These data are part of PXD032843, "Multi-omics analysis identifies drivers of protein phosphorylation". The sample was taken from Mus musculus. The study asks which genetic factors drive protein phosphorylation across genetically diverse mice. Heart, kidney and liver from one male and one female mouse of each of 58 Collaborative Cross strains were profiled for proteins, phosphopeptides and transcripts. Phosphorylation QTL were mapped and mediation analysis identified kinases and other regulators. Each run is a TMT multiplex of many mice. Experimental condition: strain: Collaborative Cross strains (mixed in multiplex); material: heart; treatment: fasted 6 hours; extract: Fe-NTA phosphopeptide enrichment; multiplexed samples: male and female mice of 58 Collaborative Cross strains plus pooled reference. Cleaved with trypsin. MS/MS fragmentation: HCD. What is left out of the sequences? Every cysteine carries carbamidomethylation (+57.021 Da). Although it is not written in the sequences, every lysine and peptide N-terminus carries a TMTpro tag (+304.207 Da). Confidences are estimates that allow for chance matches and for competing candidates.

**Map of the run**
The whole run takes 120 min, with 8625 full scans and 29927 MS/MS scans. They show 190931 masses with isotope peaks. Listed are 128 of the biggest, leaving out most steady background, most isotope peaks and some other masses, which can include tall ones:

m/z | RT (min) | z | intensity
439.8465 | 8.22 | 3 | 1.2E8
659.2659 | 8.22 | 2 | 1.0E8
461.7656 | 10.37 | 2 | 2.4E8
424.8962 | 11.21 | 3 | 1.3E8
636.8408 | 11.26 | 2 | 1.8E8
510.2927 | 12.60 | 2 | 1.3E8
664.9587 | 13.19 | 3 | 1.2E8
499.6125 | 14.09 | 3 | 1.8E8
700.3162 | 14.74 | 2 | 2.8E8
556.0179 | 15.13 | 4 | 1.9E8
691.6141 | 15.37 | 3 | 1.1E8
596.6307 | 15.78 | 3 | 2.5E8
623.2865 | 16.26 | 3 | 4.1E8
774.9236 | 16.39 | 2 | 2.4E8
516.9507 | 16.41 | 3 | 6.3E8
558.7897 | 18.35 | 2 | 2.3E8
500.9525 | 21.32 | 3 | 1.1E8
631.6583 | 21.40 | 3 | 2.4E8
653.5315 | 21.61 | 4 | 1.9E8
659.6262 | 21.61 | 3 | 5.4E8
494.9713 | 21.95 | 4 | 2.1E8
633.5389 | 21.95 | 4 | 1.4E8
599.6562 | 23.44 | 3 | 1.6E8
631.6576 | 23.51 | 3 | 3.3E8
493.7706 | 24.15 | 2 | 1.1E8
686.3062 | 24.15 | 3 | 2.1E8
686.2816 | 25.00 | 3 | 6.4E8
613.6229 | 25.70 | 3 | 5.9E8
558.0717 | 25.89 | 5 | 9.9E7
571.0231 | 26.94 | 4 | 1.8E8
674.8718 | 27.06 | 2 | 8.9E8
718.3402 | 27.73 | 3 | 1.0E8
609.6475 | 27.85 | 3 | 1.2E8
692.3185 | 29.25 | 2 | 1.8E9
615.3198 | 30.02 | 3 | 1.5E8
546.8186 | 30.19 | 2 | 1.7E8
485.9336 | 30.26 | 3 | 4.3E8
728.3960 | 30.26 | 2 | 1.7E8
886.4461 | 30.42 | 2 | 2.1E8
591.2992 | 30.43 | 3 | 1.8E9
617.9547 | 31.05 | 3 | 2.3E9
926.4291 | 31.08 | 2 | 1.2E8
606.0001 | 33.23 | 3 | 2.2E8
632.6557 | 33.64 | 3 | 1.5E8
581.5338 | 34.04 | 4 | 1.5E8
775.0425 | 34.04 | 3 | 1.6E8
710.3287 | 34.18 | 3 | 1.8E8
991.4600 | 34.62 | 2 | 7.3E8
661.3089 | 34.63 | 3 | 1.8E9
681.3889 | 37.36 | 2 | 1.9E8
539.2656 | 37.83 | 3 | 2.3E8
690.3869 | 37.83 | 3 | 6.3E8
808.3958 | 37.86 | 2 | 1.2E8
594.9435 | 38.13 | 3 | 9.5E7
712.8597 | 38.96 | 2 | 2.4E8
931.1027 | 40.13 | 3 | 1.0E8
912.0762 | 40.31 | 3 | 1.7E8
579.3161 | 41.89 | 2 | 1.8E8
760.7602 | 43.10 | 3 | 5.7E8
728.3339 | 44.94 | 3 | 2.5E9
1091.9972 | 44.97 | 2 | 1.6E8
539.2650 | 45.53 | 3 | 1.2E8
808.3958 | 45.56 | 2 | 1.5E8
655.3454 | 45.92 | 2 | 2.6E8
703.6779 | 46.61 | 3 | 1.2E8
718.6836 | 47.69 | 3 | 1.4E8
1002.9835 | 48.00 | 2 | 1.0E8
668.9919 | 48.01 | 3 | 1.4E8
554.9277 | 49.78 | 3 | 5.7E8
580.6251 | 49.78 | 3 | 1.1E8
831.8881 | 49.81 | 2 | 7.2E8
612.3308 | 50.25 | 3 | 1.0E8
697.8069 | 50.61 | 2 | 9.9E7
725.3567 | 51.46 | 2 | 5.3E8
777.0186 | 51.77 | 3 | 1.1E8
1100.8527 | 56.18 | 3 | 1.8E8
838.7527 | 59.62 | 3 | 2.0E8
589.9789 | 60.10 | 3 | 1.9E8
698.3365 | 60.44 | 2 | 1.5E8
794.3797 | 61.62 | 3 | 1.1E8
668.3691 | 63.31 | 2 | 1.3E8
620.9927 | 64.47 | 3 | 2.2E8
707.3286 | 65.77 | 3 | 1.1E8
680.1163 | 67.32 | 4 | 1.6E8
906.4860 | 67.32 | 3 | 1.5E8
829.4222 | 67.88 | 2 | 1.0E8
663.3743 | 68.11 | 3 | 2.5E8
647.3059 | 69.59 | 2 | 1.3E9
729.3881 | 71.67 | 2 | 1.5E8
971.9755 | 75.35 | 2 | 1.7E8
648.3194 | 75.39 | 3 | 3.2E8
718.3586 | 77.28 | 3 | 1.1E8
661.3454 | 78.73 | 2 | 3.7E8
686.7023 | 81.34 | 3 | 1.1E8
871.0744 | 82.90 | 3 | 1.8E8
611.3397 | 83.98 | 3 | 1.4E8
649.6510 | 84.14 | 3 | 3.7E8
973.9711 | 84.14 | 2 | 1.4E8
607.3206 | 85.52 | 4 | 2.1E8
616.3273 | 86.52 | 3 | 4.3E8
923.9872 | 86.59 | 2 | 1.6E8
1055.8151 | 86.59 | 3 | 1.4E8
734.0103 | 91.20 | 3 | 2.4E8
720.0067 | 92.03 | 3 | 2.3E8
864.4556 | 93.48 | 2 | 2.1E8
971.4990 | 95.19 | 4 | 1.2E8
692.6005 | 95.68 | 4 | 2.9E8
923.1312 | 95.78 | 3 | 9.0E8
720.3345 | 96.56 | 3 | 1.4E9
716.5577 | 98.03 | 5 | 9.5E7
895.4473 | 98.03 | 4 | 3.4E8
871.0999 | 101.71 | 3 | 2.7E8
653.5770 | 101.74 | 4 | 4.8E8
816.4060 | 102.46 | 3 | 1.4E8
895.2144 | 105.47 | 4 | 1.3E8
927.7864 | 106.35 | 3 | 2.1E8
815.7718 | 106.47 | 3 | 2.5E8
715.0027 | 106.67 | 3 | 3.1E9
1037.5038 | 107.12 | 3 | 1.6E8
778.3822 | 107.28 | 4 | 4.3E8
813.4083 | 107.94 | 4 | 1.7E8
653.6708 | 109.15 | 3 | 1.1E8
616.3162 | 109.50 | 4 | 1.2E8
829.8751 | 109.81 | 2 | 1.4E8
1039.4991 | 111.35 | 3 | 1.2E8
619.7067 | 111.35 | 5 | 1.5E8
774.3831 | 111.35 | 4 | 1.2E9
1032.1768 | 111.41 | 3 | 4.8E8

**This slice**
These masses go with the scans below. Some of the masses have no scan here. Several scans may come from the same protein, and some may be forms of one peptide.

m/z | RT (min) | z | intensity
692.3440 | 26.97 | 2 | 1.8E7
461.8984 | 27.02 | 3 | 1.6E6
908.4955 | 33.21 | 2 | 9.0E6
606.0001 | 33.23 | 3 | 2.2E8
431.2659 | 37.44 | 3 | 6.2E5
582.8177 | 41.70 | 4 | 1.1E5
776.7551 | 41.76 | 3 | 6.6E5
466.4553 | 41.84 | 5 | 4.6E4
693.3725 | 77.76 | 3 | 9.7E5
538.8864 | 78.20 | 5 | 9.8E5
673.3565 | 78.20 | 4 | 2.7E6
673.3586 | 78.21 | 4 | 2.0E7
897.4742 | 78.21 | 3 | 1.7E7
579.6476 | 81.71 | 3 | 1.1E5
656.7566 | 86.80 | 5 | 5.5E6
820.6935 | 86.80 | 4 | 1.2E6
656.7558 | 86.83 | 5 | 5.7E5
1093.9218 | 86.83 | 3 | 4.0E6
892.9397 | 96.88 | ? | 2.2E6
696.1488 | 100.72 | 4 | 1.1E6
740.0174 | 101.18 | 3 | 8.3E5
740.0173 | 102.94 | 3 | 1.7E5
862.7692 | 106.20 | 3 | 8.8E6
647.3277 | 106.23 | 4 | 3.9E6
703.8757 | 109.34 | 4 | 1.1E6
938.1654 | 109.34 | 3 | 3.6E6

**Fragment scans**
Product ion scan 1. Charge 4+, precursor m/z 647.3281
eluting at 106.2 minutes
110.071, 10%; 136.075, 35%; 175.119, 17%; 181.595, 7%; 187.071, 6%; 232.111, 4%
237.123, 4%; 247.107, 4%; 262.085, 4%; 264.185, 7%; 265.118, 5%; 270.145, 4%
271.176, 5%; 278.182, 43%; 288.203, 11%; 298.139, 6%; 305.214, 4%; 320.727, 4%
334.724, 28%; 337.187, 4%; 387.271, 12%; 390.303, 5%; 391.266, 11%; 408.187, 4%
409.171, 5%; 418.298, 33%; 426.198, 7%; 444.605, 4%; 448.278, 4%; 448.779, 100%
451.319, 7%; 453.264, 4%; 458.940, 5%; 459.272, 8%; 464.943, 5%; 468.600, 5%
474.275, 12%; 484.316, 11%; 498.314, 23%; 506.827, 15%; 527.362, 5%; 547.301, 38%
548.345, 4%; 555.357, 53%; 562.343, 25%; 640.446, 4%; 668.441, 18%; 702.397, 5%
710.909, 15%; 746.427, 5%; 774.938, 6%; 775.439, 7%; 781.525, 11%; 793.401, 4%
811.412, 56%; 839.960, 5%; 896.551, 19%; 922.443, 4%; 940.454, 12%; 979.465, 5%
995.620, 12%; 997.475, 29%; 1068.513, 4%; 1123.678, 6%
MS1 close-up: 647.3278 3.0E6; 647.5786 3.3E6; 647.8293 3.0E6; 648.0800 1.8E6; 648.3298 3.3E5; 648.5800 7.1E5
Call: LHIIDVQLS(ph)DAGEYTCVLR 99%
Peak identities: 110.071 = imm. H, 136.075 = imm. Y, 175.119 = y1, 187.071 = internal DA, 237.123 = internal YT-CO, 247.107 = internal YT-H2O, 262.085 = internal TC, 265.118 = internal YT, 271.176 = y2-NH3, 278.182 = b2++, 288.203 = y2, 305.214 = intact tag, 334.724 = b3++, 387.271 = y3, 390.303 = a1, 391.266 = b4++, 418.298 = b1, 448.779 = b5++, 498.314 = b6++, 527.362 = a2, 547.301 = y4, 555.357 = b2, 562.343 = b7++, 640.446 = a3, 668.441 = b3, 710.909 = b10-H3PO4++, 746.427 = b11-H3PO4++, 774.938 = b12-H3PO4++, 775.439 = b12-H3PO4++ 13C, 781.525 = b4, 793.401 = y6-H2O, 811.412 = y6, 896.551 = b5, 922.443 = y7-H2O, 940.454 = y7, 979.465 = y8-H2O, 995.620 = b6, 997.475 = y8, 1068.513 = y9, 1123.678 = b7

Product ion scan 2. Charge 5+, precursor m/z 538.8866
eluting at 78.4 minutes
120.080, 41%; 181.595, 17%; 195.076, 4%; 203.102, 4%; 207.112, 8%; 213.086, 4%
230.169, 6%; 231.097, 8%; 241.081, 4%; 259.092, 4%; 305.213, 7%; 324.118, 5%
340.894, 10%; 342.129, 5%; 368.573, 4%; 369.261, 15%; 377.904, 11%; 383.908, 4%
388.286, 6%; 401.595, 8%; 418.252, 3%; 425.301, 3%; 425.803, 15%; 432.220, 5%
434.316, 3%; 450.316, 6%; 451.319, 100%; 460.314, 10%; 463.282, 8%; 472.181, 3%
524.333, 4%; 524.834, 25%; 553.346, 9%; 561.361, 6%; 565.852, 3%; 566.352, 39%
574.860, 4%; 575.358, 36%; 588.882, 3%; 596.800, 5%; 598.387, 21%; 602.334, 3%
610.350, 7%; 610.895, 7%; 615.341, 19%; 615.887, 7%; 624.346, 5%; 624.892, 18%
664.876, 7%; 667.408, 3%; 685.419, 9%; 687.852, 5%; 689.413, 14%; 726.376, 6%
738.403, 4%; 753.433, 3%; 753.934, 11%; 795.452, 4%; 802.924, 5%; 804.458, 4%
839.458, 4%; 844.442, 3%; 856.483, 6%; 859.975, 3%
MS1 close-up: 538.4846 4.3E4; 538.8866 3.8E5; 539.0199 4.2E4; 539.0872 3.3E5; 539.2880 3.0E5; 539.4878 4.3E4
Call: KLS(ph)ETVEETEGNSFK 99%
Peak identities: 120.080 = imm. F, 203.102 = internal ET-CO, 213.086 = internal ET-H2O, 231.097 = internal ET, 241.081 = internal EE-H2O, 259.092 = internal EE, 305.213 = intact tag, 369.261 = b1++, 425.803 = b2++, 451.319 = y1, 460.314 = b3-H3PO4++, 524.834 = b4-H3PO4++, 575.358 = b5-H3PO4++, 598.387 = y2, 615.341 = b5-H2O++, 624.346 = b5++, 624.892 = b6-H3PO4++, 664.876 = b6-H2O++, 667.408 = y3-H2O, 685.419 = y3, 689.413 = b7-H3PO4++, 738.403 = b7++, 753.934 = b8-H3PO4++, 802.924 = b8++, 804.458 = b9-H3PO4++, 839.458 = y5-NH3, 844.442 = b9-H2O++, 856.483 = y5

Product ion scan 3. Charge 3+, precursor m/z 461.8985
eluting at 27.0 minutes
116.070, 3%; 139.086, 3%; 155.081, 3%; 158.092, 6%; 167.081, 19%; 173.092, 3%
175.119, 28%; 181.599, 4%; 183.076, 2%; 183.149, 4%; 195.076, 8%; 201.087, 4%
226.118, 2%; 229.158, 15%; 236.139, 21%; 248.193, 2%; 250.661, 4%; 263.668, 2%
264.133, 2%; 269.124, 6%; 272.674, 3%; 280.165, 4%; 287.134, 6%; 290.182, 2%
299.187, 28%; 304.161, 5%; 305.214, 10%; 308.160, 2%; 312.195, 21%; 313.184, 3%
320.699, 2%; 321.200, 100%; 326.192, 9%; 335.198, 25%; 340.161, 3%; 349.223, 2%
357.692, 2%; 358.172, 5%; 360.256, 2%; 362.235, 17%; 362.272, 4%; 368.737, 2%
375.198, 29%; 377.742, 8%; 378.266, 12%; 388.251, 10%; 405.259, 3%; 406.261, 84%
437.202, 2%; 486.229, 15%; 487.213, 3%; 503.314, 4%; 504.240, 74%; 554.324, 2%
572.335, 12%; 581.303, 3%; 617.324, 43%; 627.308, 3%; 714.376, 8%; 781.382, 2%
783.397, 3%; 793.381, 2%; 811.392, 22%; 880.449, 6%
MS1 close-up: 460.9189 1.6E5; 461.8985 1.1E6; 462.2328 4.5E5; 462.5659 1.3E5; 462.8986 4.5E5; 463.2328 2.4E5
Call: TPS(ph)PIEAER 99%
Peak identities: 158.092 = y1-NH3, 173.092 = internal EA-CO, 175.119 = y1, 183.076 = internal EA-H2O, 201.087 = internal EA, 287.134 = y2-NH3, 304.161 = y2, 305.214 = intact tag, 357.692 = y6++, 358.172 = y3-NH3, 375.198 = y3, 378.266 = a1, 406.261 = b1, 486.229 = y4-H2O, 487.213 = y4-NH3, 503.314 = b2, 504.240 = y4, 572.335 = b3-H3PO4, 617.324 = y5, 714.376 = y6, 783.397 = y7-H3PO4, 880.449 = b5

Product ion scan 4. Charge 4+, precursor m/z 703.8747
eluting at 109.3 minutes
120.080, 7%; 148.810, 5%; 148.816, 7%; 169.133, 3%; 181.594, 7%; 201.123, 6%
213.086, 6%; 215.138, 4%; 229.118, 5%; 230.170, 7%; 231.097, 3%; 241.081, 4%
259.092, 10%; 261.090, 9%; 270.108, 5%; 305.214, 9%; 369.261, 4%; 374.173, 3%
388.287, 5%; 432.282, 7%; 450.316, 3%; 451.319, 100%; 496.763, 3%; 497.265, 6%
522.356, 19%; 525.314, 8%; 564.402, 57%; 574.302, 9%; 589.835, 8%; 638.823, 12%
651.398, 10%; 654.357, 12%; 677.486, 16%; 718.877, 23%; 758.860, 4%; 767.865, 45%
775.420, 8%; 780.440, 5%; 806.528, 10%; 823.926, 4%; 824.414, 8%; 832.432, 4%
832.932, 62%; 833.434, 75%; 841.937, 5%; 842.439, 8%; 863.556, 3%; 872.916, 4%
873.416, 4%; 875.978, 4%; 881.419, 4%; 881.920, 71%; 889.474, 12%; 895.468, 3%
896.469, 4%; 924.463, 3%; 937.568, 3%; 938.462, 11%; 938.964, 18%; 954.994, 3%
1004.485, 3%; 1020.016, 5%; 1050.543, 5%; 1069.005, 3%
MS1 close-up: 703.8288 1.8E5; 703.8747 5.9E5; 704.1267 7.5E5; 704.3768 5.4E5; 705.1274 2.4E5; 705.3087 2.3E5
Call: KGS(ph)GEEEEIDIMELLK 99%
Peak identities: 201.123 = internal ID-CO, 229.118 = internal ID, 231.097 = internal EE-CO, 241.081 = internal EE-H2O, 259.092 = internal EE, 261.090 = internal ME, 305.214 = intact tag, 369.261 = b1++, 374.173 = internal IME, 432.282 = b3-H3PO4++, 451.319 = y1, 525.314 = b5-H3PO4++, 564.402 = y2, 574.302 = b5++, 589.835 = b6-H3PO4++, 638.823 = b6++, 654.357 = b7-H3PO4++, 677.486 = y3, 718.877 = b8-H3PO4++, 758.860 = b8-H2O++, 767.865 = b8++, 775.420 = b9-H3PO4++, 806.528 = y4, 824.414 = b9++, 832.932 = b10-H3PO4++, 833.434 = b10-H3PO4++ 13C, 863.556 = b3-H3PO4, 872.916 = b10-H2O++, 873.416 = b10-H2O++ 13C, 881.920 = b10++, 889.474 = b11-H3PO4++, 937.568 = y5, 938.462 = b11++, 938.964 = b11++ 13C, 954.994 = b12-H3PO4++

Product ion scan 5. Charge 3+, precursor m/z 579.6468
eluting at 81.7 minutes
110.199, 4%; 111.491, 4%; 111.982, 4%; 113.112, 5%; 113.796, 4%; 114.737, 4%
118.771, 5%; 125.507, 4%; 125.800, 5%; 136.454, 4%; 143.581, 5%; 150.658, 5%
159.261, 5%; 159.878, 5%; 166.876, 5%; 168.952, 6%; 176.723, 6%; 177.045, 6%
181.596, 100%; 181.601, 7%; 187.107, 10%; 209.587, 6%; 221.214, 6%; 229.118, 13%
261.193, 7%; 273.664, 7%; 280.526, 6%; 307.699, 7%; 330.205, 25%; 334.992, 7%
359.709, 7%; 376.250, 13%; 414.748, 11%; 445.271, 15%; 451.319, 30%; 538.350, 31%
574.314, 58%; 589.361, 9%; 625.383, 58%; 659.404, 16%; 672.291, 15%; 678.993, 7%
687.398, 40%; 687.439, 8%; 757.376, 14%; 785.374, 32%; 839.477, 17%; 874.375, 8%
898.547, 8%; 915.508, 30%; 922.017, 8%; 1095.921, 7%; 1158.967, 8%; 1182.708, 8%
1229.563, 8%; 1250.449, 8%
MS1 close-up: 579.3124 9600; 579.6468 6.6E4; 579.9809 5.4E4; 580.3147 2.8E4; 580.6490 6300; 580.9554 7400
Call: AS(ph)EIIDVSSK 99%
Peak identities: 187.107 = internal VS, 229.118 = internal ID, 376.250 = b1, 445.271 = b2-H3PO4, 451.319 = y1, 538.350 = y2, 574.314 = b3-H3PO4, 625.383 = y3, 672.291 = b3, 687.398 = b4-H3PO4, 757.376 = a4, 785.374 = b4, 839.477 = y5, 915.508 = b6-H3PO4

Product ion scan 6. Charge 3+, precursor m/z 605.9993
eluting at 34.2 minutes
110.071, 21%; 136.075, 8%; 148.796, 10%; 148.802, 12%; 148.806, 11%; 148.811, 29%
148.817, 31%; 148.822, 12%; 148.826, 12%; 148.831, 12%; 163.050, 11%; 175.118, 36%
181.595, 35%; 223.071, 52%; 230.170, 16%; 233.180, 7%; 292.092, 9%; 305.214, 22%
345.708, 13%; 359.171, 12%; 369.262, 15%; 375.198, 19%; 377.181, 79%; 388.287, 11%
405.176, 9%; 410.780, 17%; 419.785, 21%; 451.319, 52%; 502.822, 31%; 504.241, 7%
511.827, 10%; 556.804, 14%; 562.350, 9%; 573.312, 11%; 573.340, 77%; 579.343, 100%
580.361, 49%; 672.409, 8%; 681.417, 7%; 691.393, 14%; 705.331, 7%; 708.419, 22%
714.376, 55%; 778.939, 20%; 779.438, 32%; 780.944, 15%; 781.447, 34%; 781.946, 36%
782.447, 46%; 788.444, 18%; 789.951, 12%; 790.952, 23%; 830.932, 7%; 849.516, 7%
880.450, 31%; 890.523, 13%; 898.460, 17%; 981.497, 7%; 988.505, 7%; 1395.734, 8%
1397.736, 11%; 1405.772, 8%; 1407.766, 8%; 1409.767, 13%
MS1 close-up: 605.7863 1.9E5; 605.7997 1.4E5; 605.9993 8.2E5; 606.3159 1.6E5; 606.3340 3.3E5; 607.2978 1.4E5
Compared with scan 3, this peptide measures about 432.30 Da heavier. Shared peaks include that scan's y1, y3, y4 and y6.
Call: KT(ph)PSPIEAER 65%; or KTPS(ph)PIEAER 35%
Peak identities (top candidate): 175.118 = y1, 305.214 = intact tag, 369.262 = b1++, 375.198 = y3, 410.780 = b2-H3PO4++, 502.822 = b4-H3PO4++, 504.241 = y4, 573.340 = precursor-H3PO4+++, 672.409 = b7-H3PO4++, 714.376 = y6, 880.450 = y8-H2O, 898.460 = y8, 981.497 = y9-H3PO4

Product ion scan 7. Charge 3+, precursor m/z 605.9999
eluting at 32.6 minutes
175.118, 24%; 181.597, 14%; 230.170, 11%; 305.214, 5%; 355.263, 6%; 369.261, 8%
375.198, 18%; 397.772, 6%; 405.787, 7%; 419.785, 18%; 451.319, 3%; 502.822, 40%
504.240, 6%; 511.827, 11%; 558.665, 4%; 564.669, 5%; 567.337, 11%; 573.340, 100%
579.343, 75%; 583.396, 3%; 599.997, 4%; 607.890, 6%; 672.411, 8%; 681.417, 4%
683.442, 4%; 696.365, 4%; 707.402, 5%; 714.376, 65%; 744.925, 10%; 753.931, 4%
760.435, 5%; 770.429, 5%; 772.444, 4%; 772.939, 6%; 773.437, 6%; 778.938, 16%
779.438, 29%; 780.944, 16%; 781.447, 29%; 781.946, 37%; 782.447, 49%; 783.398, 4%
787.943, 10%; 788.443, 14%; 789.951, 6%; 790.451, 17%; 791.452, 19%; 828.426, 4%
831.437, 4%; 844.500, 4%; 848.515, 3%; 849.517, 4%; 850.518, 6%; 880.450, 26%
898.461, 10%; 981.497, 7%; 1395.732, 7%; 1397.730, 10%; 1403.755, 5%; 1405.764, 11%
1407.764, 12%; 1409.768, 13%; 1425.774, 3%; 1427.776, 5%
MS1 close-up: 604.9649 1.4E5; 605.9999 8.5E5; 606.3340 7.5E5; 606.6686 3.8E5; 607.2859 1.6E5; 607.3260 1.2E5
Relative to scan 3, this peptide measures about 432.30 Da heavier. Shared peaks include scan 3's y1, y3, y4 and y6.
Call: KTPS(ph)PIEAER 99%
Peak identities: 175.118 = y1, 305.214 = intact tag, 369.261 = b1++, 375.198 = y3, 419.785 = b2++, 502.822 = b4-H3PO4++, 504.240 = y4, 573.340 = precursor-H3PO4+++, 599.997 = precursor-H2O+++, 607.890 = b6-H3PO4++, 672.411 = b7-H3PO4++, 696.365 = y6-H2O, 714.376 = y6, 772.444 = b9-H3PO4++, 783.398 = y7-H3PO4, 880.450 = y8-H3PO4, 981.497 = y9-H3PO4

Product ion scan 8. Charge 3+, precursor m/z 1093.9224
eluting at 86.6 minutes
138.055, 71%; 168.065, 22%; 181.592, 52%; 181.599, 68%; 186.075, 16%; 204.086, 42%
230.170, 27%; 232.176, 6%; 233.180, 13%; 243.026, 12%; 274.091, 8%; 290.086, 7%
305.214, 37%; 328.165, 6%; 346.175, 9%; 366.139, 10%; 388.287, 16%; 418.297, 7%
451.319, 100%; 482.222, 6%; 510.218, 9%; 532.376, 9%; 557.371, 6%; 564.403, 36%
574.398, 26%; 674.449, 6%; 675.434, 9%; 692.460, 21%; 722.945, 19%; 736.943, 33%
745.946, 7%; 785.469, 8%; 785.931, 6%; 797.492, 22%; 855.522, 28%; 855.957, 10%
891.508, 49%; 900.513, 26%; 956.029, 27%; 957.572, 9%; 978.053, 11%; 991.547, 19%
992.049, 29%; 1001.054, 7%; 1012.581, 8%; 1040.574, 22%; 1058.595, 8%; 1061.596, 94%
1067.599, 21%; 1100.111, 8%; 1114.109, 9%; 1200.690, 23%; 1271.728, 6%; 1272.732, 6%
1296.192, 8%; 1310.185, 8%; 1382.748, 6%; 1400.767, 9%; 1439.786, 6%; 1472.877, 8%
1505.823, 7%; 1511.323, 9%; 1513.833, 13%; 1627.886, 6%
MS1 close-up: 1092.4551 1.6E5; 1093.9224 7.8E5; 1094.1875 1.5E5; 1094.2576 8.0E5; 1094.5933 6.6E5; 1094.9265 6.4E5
Call: LRPGS(ph)GGEKPPDEAPFTYQLK 99%
Peak identities: 305.214 = intact tag, 328.165 = internal PFT-H2O, 346.175 = internal PFT, 418.297 = b1, 451.319 = y1, 510.218 = internal PPDEA, 557.371 = b2-NH3, 564.403 = y2, 574.398 = b2, 674.449 = y3-H2O, 675.434 = y3-NH3, 692.460 = y3, 736.943 = b9-H3PO4++, 785.469 = b10-H3PO4++, 785.931 = b9++, 797.492 = b5-H3PO4, 855.522 = y4, 891.508 = b12-H3PO4++, 956.029 = b13-H3PO4++, 991.547 = b14-H3PO4++, 992.049 = b14-H3PO4++ 13C, 1040.574 = b8-H3PO4, 1200.690 = y7, 1271.728 = y8, 1272.732 = y8 13C, 1382.748 = y9-H2O, 1400.767 = y9, 1472.877 = b9-H3PO4

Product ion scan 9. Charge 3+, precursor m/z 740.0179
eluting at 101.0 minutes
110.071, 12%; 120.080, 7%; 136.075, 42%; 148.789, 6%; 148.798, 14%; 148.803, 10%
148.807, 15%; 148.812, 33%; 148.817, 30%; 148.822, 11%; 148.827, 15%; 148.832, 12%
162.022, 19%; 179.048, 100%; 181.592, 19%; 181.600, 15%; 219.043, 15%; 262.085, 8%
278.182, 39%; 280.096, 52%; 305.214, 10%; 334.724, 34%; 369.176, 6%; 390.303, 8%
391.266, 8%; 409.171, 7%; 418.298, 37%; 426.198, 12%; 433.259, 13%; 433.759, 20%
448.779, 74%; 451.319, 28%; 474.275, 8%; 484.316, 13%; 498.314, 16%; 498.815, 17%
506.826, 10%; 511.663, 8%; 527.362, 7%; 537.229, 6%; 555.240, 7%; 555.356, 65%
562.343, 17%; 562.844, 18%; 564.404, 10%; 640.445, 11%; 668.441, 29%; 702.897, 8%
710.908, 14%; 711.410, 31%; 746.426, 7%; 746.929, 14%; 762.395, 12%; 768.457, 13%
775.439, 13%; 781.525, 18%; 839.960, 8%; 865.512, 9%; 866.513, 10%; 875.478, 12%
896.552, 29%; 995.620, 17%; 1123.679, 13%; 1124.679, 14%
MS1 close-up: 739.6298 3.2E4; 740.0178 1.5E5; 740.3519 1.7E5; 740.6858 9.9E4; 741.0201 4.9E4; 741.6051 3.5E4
Relative to scan 1, the neutral mass is about 368.25 Da lighter. Shared peaks include that scan's b4, b4++, b5, b5++, b6, b6++, b7 and b7++. Shifted by that mass: that scan's y4 to 179.048 (y1 here).
Call: LHIIDVQLS(ph)DAGEYTC 99%
Peak identities: 110.071 = imm. H, 136.075 = imm. Y, 179.048 = y1, 262.085 = y2-H2O, 278.182 = b2++, 280.096 = y2, 305.214 = intact tag, 334.724 = b3++, 390.303 = a1, 391.266 = b4++, 418.298 = b1, 448.779 = b5++, 498.314 = b6++, 498.815 = b6++ 13C, 527.362 = a2, 555.356 = b2, 562.343 = b7++, 562.844 = b7++ 13C, 640.445 = a3, 668.441 = b3, 710.908 = b10-H3PO4++, 746.426 = b11-H3PO4++, 781.525 = b4, 896.552 = b5, 995.620 = b6, 1123.679 = b7, 1124.679 = b7 13C

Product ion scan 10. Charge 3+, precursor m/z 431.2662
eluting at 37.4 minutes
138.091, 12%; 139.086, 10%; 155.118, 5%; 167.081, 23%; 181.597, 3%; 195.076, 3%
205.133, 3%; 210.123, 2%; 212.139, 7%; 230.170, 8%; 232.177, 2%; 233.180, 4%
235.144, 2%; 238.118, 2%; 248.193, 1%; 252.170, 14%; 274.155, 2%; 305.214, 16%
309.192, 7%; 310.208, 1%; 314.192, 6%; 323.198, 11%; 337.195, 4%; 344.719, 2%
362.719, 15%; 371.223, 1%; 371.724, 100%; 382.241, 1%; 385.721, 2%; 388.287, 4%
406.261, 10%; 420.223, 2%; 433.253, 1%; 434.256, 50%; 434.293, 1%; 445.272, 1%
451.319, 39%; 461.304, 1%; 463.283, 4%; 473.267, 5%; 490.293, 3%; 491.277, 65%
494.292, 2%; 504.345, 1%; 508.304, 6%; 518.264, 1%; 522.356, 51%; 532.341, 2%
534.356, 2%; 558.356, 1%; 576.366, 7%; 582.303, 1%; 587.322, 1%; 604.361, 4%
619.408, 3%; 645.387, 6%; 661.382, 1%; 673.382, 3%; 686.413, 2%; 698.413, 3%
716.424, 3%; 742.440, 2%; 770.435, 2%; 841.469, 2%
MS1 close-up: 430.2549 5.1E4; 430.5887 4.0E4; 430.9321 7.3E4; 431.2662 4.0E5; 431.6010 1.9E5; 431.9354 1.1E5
Call: AEAPPAK 75%; or something unlisted 25%
Peak identities: 305.214 = intact tag, 310.208 = y3++, 434.293 = y1-NH3, 451.319 = y1, 504.345 = y2-H2O, 522.356 = y2, 619.408 = y3, 645.387 = a4, 673.382 = b4, 742.440 = a5, 770.435 = b5, 841.469 = b6

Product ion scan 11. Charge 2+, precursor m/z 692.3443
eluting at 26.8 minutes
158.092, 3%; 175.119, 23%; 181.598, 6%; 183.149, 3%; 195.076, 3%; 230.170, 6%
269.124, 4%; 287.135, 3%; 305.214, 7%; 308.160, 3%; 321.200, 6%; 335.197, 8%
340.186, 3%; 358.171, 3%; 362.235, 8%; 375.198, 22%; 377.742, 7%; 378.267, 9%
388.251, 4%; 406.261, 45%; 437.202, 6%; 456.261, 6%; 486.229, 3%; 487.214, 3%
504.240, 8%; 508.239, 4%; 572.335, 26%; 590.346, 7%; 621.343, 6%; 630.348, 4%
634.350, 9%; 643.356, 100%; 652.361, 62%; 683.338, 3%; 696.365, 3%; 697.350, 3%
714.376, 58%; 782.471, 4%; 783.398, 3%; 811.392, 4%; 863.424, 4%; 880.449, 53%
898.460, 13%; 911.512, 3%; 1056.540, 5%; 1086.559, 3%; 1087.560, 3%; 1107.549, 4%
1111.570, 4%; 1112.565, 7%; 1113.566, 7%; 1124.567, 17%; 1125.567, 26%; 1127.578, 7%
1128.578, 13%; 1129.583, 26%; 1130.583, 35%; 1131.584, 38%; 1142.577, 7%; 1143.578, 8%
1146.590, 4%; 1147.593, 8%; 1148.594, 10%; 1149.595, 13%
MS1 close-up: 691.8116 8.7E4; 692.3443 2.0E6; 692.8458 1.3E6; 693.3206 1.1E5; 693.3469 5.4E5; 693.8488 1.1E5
The same neutral mass as scan 3, in a different charge state and at about the same time. Recurring here: scan 3's b1, b5, y1, y3, y4 and y6.
Call: TPS(ph)PIEAER 95%; or T(ph)PSPIEAER 5%
Peak identities (top candidate): 158.092 = y1-NH3, 175.119 = y1, 287.135 = y2-NH3, 305.214 = intact tag, 340.186 = internal PIE, 358.171 = y3-NH3, 375.198 = y3, 378.267 = a1, 406.261 = b1, 486.229 = y4-H2O, 487.214 = y4-NH3, 504.240 = y4, 572.335 = b3-H3PO4, 643.356 = precursor-H3PO4++, 683.338 = precursor-H2O++, 696.365 = y6-H2O, 697.350 = y6-NH3, 714.376 = y6, 782.471 = b5-H3PO4, 783.398 = y7-H3PO4, 880.449 = b5, 911.512 = b6-H3PO4

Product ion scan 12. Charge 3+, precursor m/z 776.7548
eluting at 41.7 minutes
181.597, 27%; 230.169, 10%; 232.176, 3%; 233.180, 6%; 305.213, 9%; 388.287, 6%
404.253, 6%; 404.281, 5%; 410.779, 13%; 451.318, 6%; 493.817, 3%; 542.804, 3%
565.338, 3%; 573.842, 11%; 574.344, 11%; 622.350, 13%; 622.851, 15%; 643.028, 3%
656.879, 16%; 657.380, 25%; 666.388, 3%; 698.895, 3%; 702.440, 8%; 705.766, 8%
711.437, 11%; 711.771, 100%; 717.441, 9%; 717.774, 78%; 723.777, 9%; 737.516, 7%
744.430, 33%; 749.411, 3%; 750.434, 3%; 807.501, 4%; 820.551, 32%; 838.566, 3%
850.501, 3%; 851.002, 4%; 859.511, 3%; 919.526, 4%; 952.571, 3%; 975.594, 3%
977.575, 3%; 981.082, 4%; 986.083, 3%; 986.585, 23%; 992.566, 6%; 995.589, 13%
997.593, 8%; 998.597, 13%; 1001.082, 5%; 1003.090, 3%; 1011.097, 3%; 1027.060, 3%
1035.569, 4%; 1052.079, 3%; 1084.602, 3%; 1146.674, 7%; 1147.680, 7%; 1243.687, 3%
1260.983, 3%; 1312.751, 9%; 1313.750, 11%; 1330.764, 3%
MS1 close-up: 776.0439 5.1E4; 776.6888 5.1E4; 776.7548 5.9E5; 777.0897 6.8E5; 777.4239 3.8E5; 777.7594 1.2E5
Call: KT(ph)PS(ph)PIEAERK 99%
Peak identities: 305.213 = intact tag, 404.253 = y4++, 410.779 = b2-H3PO4++, 451.318 = y1, 542.804 = b4-H3PO4++, 573.842 = y7++, 574.344 = y7++ 13C, 656.879 = y9-H3PO4++, 657.380 = y9-H3PO4++ 13C, 737.516 = b1, 807.501 = y4, 820.551 = b2-H3PO4, 919.526 = y5-NH3, 1084.602 = b4-H3PO4, 1146.674 = y7, 1147.680 = y7 13C, 1312.751 = y9-H3PO4, 1313.750 = y9-H3PO4 13C

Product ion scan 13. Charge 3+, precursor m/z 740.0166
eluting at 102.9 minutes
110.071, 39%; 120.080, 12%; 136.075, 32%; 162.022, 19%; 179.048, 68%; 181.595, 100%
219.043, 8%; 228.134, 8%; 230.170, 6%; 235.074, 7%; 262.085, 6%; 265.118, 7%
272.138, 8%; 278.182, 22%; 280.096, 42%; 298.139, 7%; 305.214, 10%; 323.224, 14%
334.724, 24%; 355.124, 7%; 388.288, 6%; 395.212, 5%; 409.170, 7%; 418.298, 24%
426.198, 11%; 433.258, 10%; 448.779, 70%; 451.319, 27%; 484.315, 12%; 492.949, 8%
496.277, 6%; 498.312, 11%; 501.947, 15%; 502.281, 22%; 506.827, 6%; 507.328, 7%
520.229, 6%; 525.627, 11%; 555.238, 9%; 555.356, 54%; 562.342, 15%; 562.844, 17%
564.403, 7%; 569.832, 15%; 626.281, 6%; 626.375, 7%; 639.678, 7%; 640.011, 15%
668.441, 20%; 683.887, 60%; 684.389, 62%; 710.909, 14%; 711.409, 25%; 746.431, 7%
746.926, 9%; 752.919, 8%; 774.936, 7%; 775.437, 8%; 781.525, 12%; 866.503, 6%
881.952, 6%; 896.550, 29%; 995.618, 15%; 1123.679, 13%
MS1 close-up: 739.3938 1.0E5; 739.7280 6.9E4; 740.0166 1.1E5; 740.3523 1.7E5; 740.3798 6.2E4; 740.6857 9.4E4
Same precursor as scan 9, but 2 min later. Shared peaks include scan 9's b5, b5++, b6, b6++, b7, b7++, y1 and y2.
Call: LHIIDVQLS(ph)DAGEYTC 99%
Peak identities: 110.071 = imm. H, 136.075 = imm. Y, 179.048 = y1, 228.134 = internal VQ, 262.085 = y2-H2O, 265.118 = internal YT, 278.182 = b2++, 280.096 = y2, 305.214 = intact tag, 334.724 = b3++, 418.298 = b1, 448.779 = b5++, 498.312 = b6++, 555.238 = y14+++, 555.356 = b2, 562.342 = b7++, 562.844 = b7++ 13C, 668.441 = b3, 710.909 = b10-H3PO4++, 746.431 = b11-H3PO4++, 746.926 = b11-H3PO4++ 13C, 774.936 = b12-H3PO4++, 775.437 = b12-H3PO4++ 13C, 781.525 = b4, 896.550 = b5, 995.618 = b6, 1123.679 = b7

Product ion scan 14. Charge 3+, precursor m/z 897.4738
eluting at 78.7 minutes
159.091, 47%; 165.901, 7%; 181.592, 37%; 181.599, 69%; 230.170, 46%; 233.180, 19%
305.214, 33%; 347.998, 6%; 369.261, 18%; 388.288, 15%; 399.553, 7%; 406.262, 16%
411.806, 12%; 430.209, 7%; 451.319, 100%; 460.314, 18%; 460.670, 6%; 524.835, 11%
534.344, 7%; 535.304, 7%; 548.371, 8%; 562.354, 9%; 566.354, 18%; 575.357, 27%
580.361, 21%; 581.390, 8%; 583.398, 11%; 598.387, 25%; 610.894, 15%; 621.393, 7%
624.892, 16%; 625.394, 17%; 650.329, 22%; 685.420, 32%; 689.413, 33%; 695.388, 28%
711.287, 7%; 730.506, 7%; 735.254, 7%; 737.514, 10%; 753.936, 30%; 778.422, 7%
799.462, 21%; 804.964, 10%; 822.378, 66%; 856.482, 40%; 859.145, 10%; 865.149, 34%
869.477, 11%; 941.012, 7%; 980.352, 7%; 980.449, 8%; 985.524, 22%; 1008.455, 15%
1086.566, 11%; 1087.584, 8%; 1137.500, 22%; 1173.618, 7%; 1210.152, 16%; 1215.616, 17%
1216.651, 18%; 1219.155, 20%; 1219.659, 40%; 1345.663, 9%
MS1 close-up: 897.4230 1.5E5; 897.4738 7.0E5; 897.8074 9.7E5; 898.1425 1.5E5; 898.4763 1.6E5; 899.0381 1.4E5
Same neutral mass as scan 2, in a different charge state and at about the same time. The peaks in common include scan 2's b1++, y1, y2, y3 and y5.
Call: KLS(ph)ETVEETEGNSFK 98%
Peak identities: 305.214 = intact tag, 369.261 = b1++, 451.319 = y1, 460.314 = b3-H3PO4++, 524.835 = b4-H3PO4++, 575.357 = b5-H3PO4++, 598.387 = y2, 624.892 = b6-H3PO4++, 625.394 = b6-H3PO4++ 13C, 685.420 = y3, 689.413 = b7-H3PO4++, 737.514 = b1, 753.936 = b8-H3PO4++, 799.462 = y4, 856.482 = y5, 985.524 = y6, 1086.566 = y7, 1215.616 = y8

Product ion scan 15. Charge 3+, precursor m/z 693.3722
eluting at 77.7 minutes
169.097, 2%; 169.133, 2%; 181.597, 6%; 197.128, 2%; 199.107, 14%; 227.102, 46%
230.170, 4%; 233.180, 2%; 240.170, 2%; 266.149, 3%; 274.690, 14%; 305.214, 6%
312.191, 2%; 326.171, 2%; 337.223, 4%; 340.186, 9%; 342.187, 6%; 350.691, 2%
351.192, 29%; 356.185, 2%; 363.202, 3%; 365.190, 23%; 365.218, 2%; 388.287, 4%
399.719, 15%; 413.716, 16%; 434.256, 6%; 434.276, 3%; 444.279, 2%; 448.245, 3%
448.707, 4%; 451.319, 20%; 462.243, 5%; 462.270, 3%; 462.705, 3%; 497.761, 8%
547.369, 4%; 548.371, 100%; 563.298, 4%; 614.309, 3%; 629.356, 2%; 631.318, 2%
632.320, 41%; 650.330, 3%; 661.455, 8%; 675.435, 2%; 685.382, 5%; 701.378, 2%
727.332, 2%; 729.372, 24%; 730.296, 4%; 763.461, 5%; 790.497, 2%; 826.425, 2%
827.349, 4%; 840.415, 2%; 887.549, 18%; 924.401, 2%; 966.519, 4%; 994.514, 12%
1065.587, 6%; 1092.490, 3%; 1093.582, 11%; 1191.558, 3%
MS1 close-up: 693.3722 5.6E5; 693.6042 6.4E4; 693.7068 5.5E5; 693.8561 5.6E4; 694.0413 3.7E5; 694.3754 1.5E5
Call: EES(ph)PPPAVPEIPK 99%
Peak identities: 169.097 = internal PA, 169.133 = internal VP-CO, 197.128 = internal VP, 199.107 = internal PE-CO, 227.102 = internal PE, 266.149 = internal PPA, 274.690 = y2++, 305.214 = intact tag, 326.171 = internal VPE, 340.186 = internal PEI, 363.202 = internal PPPA, 365.218 = internal PPAV, 434.256 = b1, 444.279 = y5++, 451.319 = y1, 462.270 = internal PPPAV, 548.371 = y2, 563.298 = b2, 632.320 = b3-H3PO4, 661.455 = y3, 729.372 = b4-H3PO4, 730.296 = b3, 790.497 = y4, 826.425 = b5-H3PO4, 827.349 = b4, 887.549 = y5, 924.401 = b5, 994.514 = b7-H3PO4, 1092.490 = b7, 1093.582 = b8-H3PO4, 1191.558 = b8

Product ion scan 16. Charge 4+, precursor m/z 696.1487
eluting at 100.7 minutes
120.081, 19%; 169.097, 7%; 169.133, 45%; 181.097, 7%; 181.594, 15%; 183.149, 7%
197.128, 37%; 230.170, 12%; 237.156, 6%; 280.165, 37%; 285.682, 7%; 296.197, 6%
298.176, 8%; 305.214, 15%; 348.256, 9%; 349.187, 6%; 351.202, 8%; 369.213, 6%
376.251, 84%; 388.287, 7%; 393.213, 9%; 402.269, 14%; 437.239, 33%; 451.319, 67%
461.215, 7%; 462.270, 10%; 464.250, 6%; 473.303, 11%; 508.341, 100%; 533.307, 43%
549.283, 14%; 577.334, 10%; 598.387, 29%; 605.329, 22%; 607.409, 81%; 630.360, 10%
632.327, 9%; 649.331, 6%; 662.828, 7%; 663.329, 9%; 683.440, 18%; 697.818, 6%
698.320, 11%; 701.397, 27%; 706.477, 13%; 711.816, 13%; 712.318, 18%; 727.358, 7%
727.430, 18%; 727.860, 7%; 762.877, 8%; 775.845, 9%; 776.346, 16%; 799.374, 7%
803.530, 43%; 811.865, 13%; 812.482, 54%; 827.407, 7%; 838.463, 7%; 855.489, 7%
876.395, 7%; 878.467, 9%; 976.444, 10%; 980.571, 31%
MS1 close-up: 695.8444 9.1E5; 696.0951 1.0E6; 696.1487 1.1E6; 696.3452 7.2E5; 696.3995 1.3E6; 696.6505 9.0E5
Call: APPIEPAPT(ph)PIAAPVTAPVVGK 80%; or APPIEPAPTPIAAPVT(ph)APVVGK 5%
Peak identities (top candidate): 169.097 = internal PA, 169.133 = internal PV-CO, 197.128 = internal PV, 280.165 = internal PVT-H2O, 296.197 = internal PVV, 298.176 = internal PVT, 305.214 = intact tag, 348.256 = a1, 369.213 = internal APVT, 376.251 = b1, 402.269 = y5++, 437.239 = internal PPIE, 451.319 = y1, 473.303 = b2, 508.341 = y2, 605.329 = internal PPIEPA, 607.409 = y3, 683.440 = b4, 706.477 = y4, 803.530 = y5, 812.482 = b5, 980.571 = b7

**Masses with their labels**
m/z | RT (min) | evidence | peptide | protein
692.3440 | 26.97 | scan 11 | TPS(ph)PIEAER (site uncertain) | Ttn
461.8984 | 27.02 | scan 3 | TPS(ph)PIEAER | Ttn
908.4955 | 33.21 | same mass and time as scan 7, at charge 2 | KTPS(ph)PIEAER | Ttn
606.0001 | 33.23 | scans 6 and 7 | KTPS(ph)PIEAER | Ttn
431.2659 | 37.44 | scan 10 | AEAPPAK (uncertain) | Ttn, if the peptide is right
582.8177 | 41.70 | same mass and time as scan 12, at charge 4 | KT(ph)PS(ph)PIEAERK | Ttn
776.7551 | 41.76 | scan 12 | KT(ph)PS(ph)PIEAERK | Ttn
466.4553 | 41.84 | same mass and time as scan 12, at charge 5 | KT(ph)PS(ph)PIEAERK | Ttn
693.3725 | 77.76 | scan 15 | EES(ph)PPPAVPEIPK | Ttn
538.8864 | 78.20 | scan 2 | KLS(ph)ETVEETEGNSFK | Ttn
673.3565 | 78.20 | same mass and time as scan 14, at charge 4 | KLS(ph)ETVEETEGNSFK | Ttn
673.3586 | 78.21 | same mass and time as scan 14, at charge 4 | KLS(ph)ETVEETEGNSFK | Ttn
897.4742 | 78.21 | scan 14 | KLS(ph)ETVEETEGNSFK | Ttn
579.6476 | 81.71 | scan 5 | AS(ph)EIIDVSSK | Ttn
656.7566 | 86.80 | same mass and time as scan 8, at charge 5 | LRPGS(ph)GGEKPPDEAPFTYQLK | Ttn
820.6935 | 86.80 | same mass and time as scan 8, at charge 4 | LRPGS(ph)GGEKPPDEAPFTYQLK | Ttn
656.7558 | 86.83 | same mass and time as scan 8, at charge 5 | LRPGS(ph)GGEKPPDEAPFTYQLK | Ttn
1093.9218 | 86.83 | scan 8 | LRPGS(ph)GGEKPPDEAPFTYQLK | Ttn
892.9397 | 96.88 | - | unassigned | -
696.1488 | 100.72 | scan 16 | APPIEPAPT(ph)PIAAPVTAPVVGK (site uncertain) | Ttn
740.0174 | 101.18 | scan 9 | LHIIDVQLS(ph)DAGEYTC | Ttn
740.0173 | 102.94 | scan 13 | LHIIDVQLS(ph)DAGEYTC | Ttn
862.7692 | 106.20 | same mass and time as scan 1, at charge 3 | LHIIDVQLS(ph)DAGEYTCVLR | Ttn
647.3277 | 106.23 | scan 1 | LHIIDVQLS(ph)DAGEYTCVLR | Ttn
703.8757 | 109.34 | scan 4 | KGS(ph)GEEEEIDIMELLK | Ttn
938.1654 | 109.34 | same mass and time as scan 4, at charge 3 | KGS(ph)GEEEEIDIMELLK | Ttn

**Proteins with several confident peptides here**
- Scans 1, 2, 3, 4, 5, 6, 7, 8, 9, 11, 12, 13, 14, 15 and 16: 11 peptides of Titin (Ttn, A2ASS6). These scans cover residues 9142-9156, 9457-9472, 9912-9921, 10279-10291, 12824-12845, 12868-12878, 12880-12900 and 12964-12982 of its 35213 residues. Scan 10 may belong here too.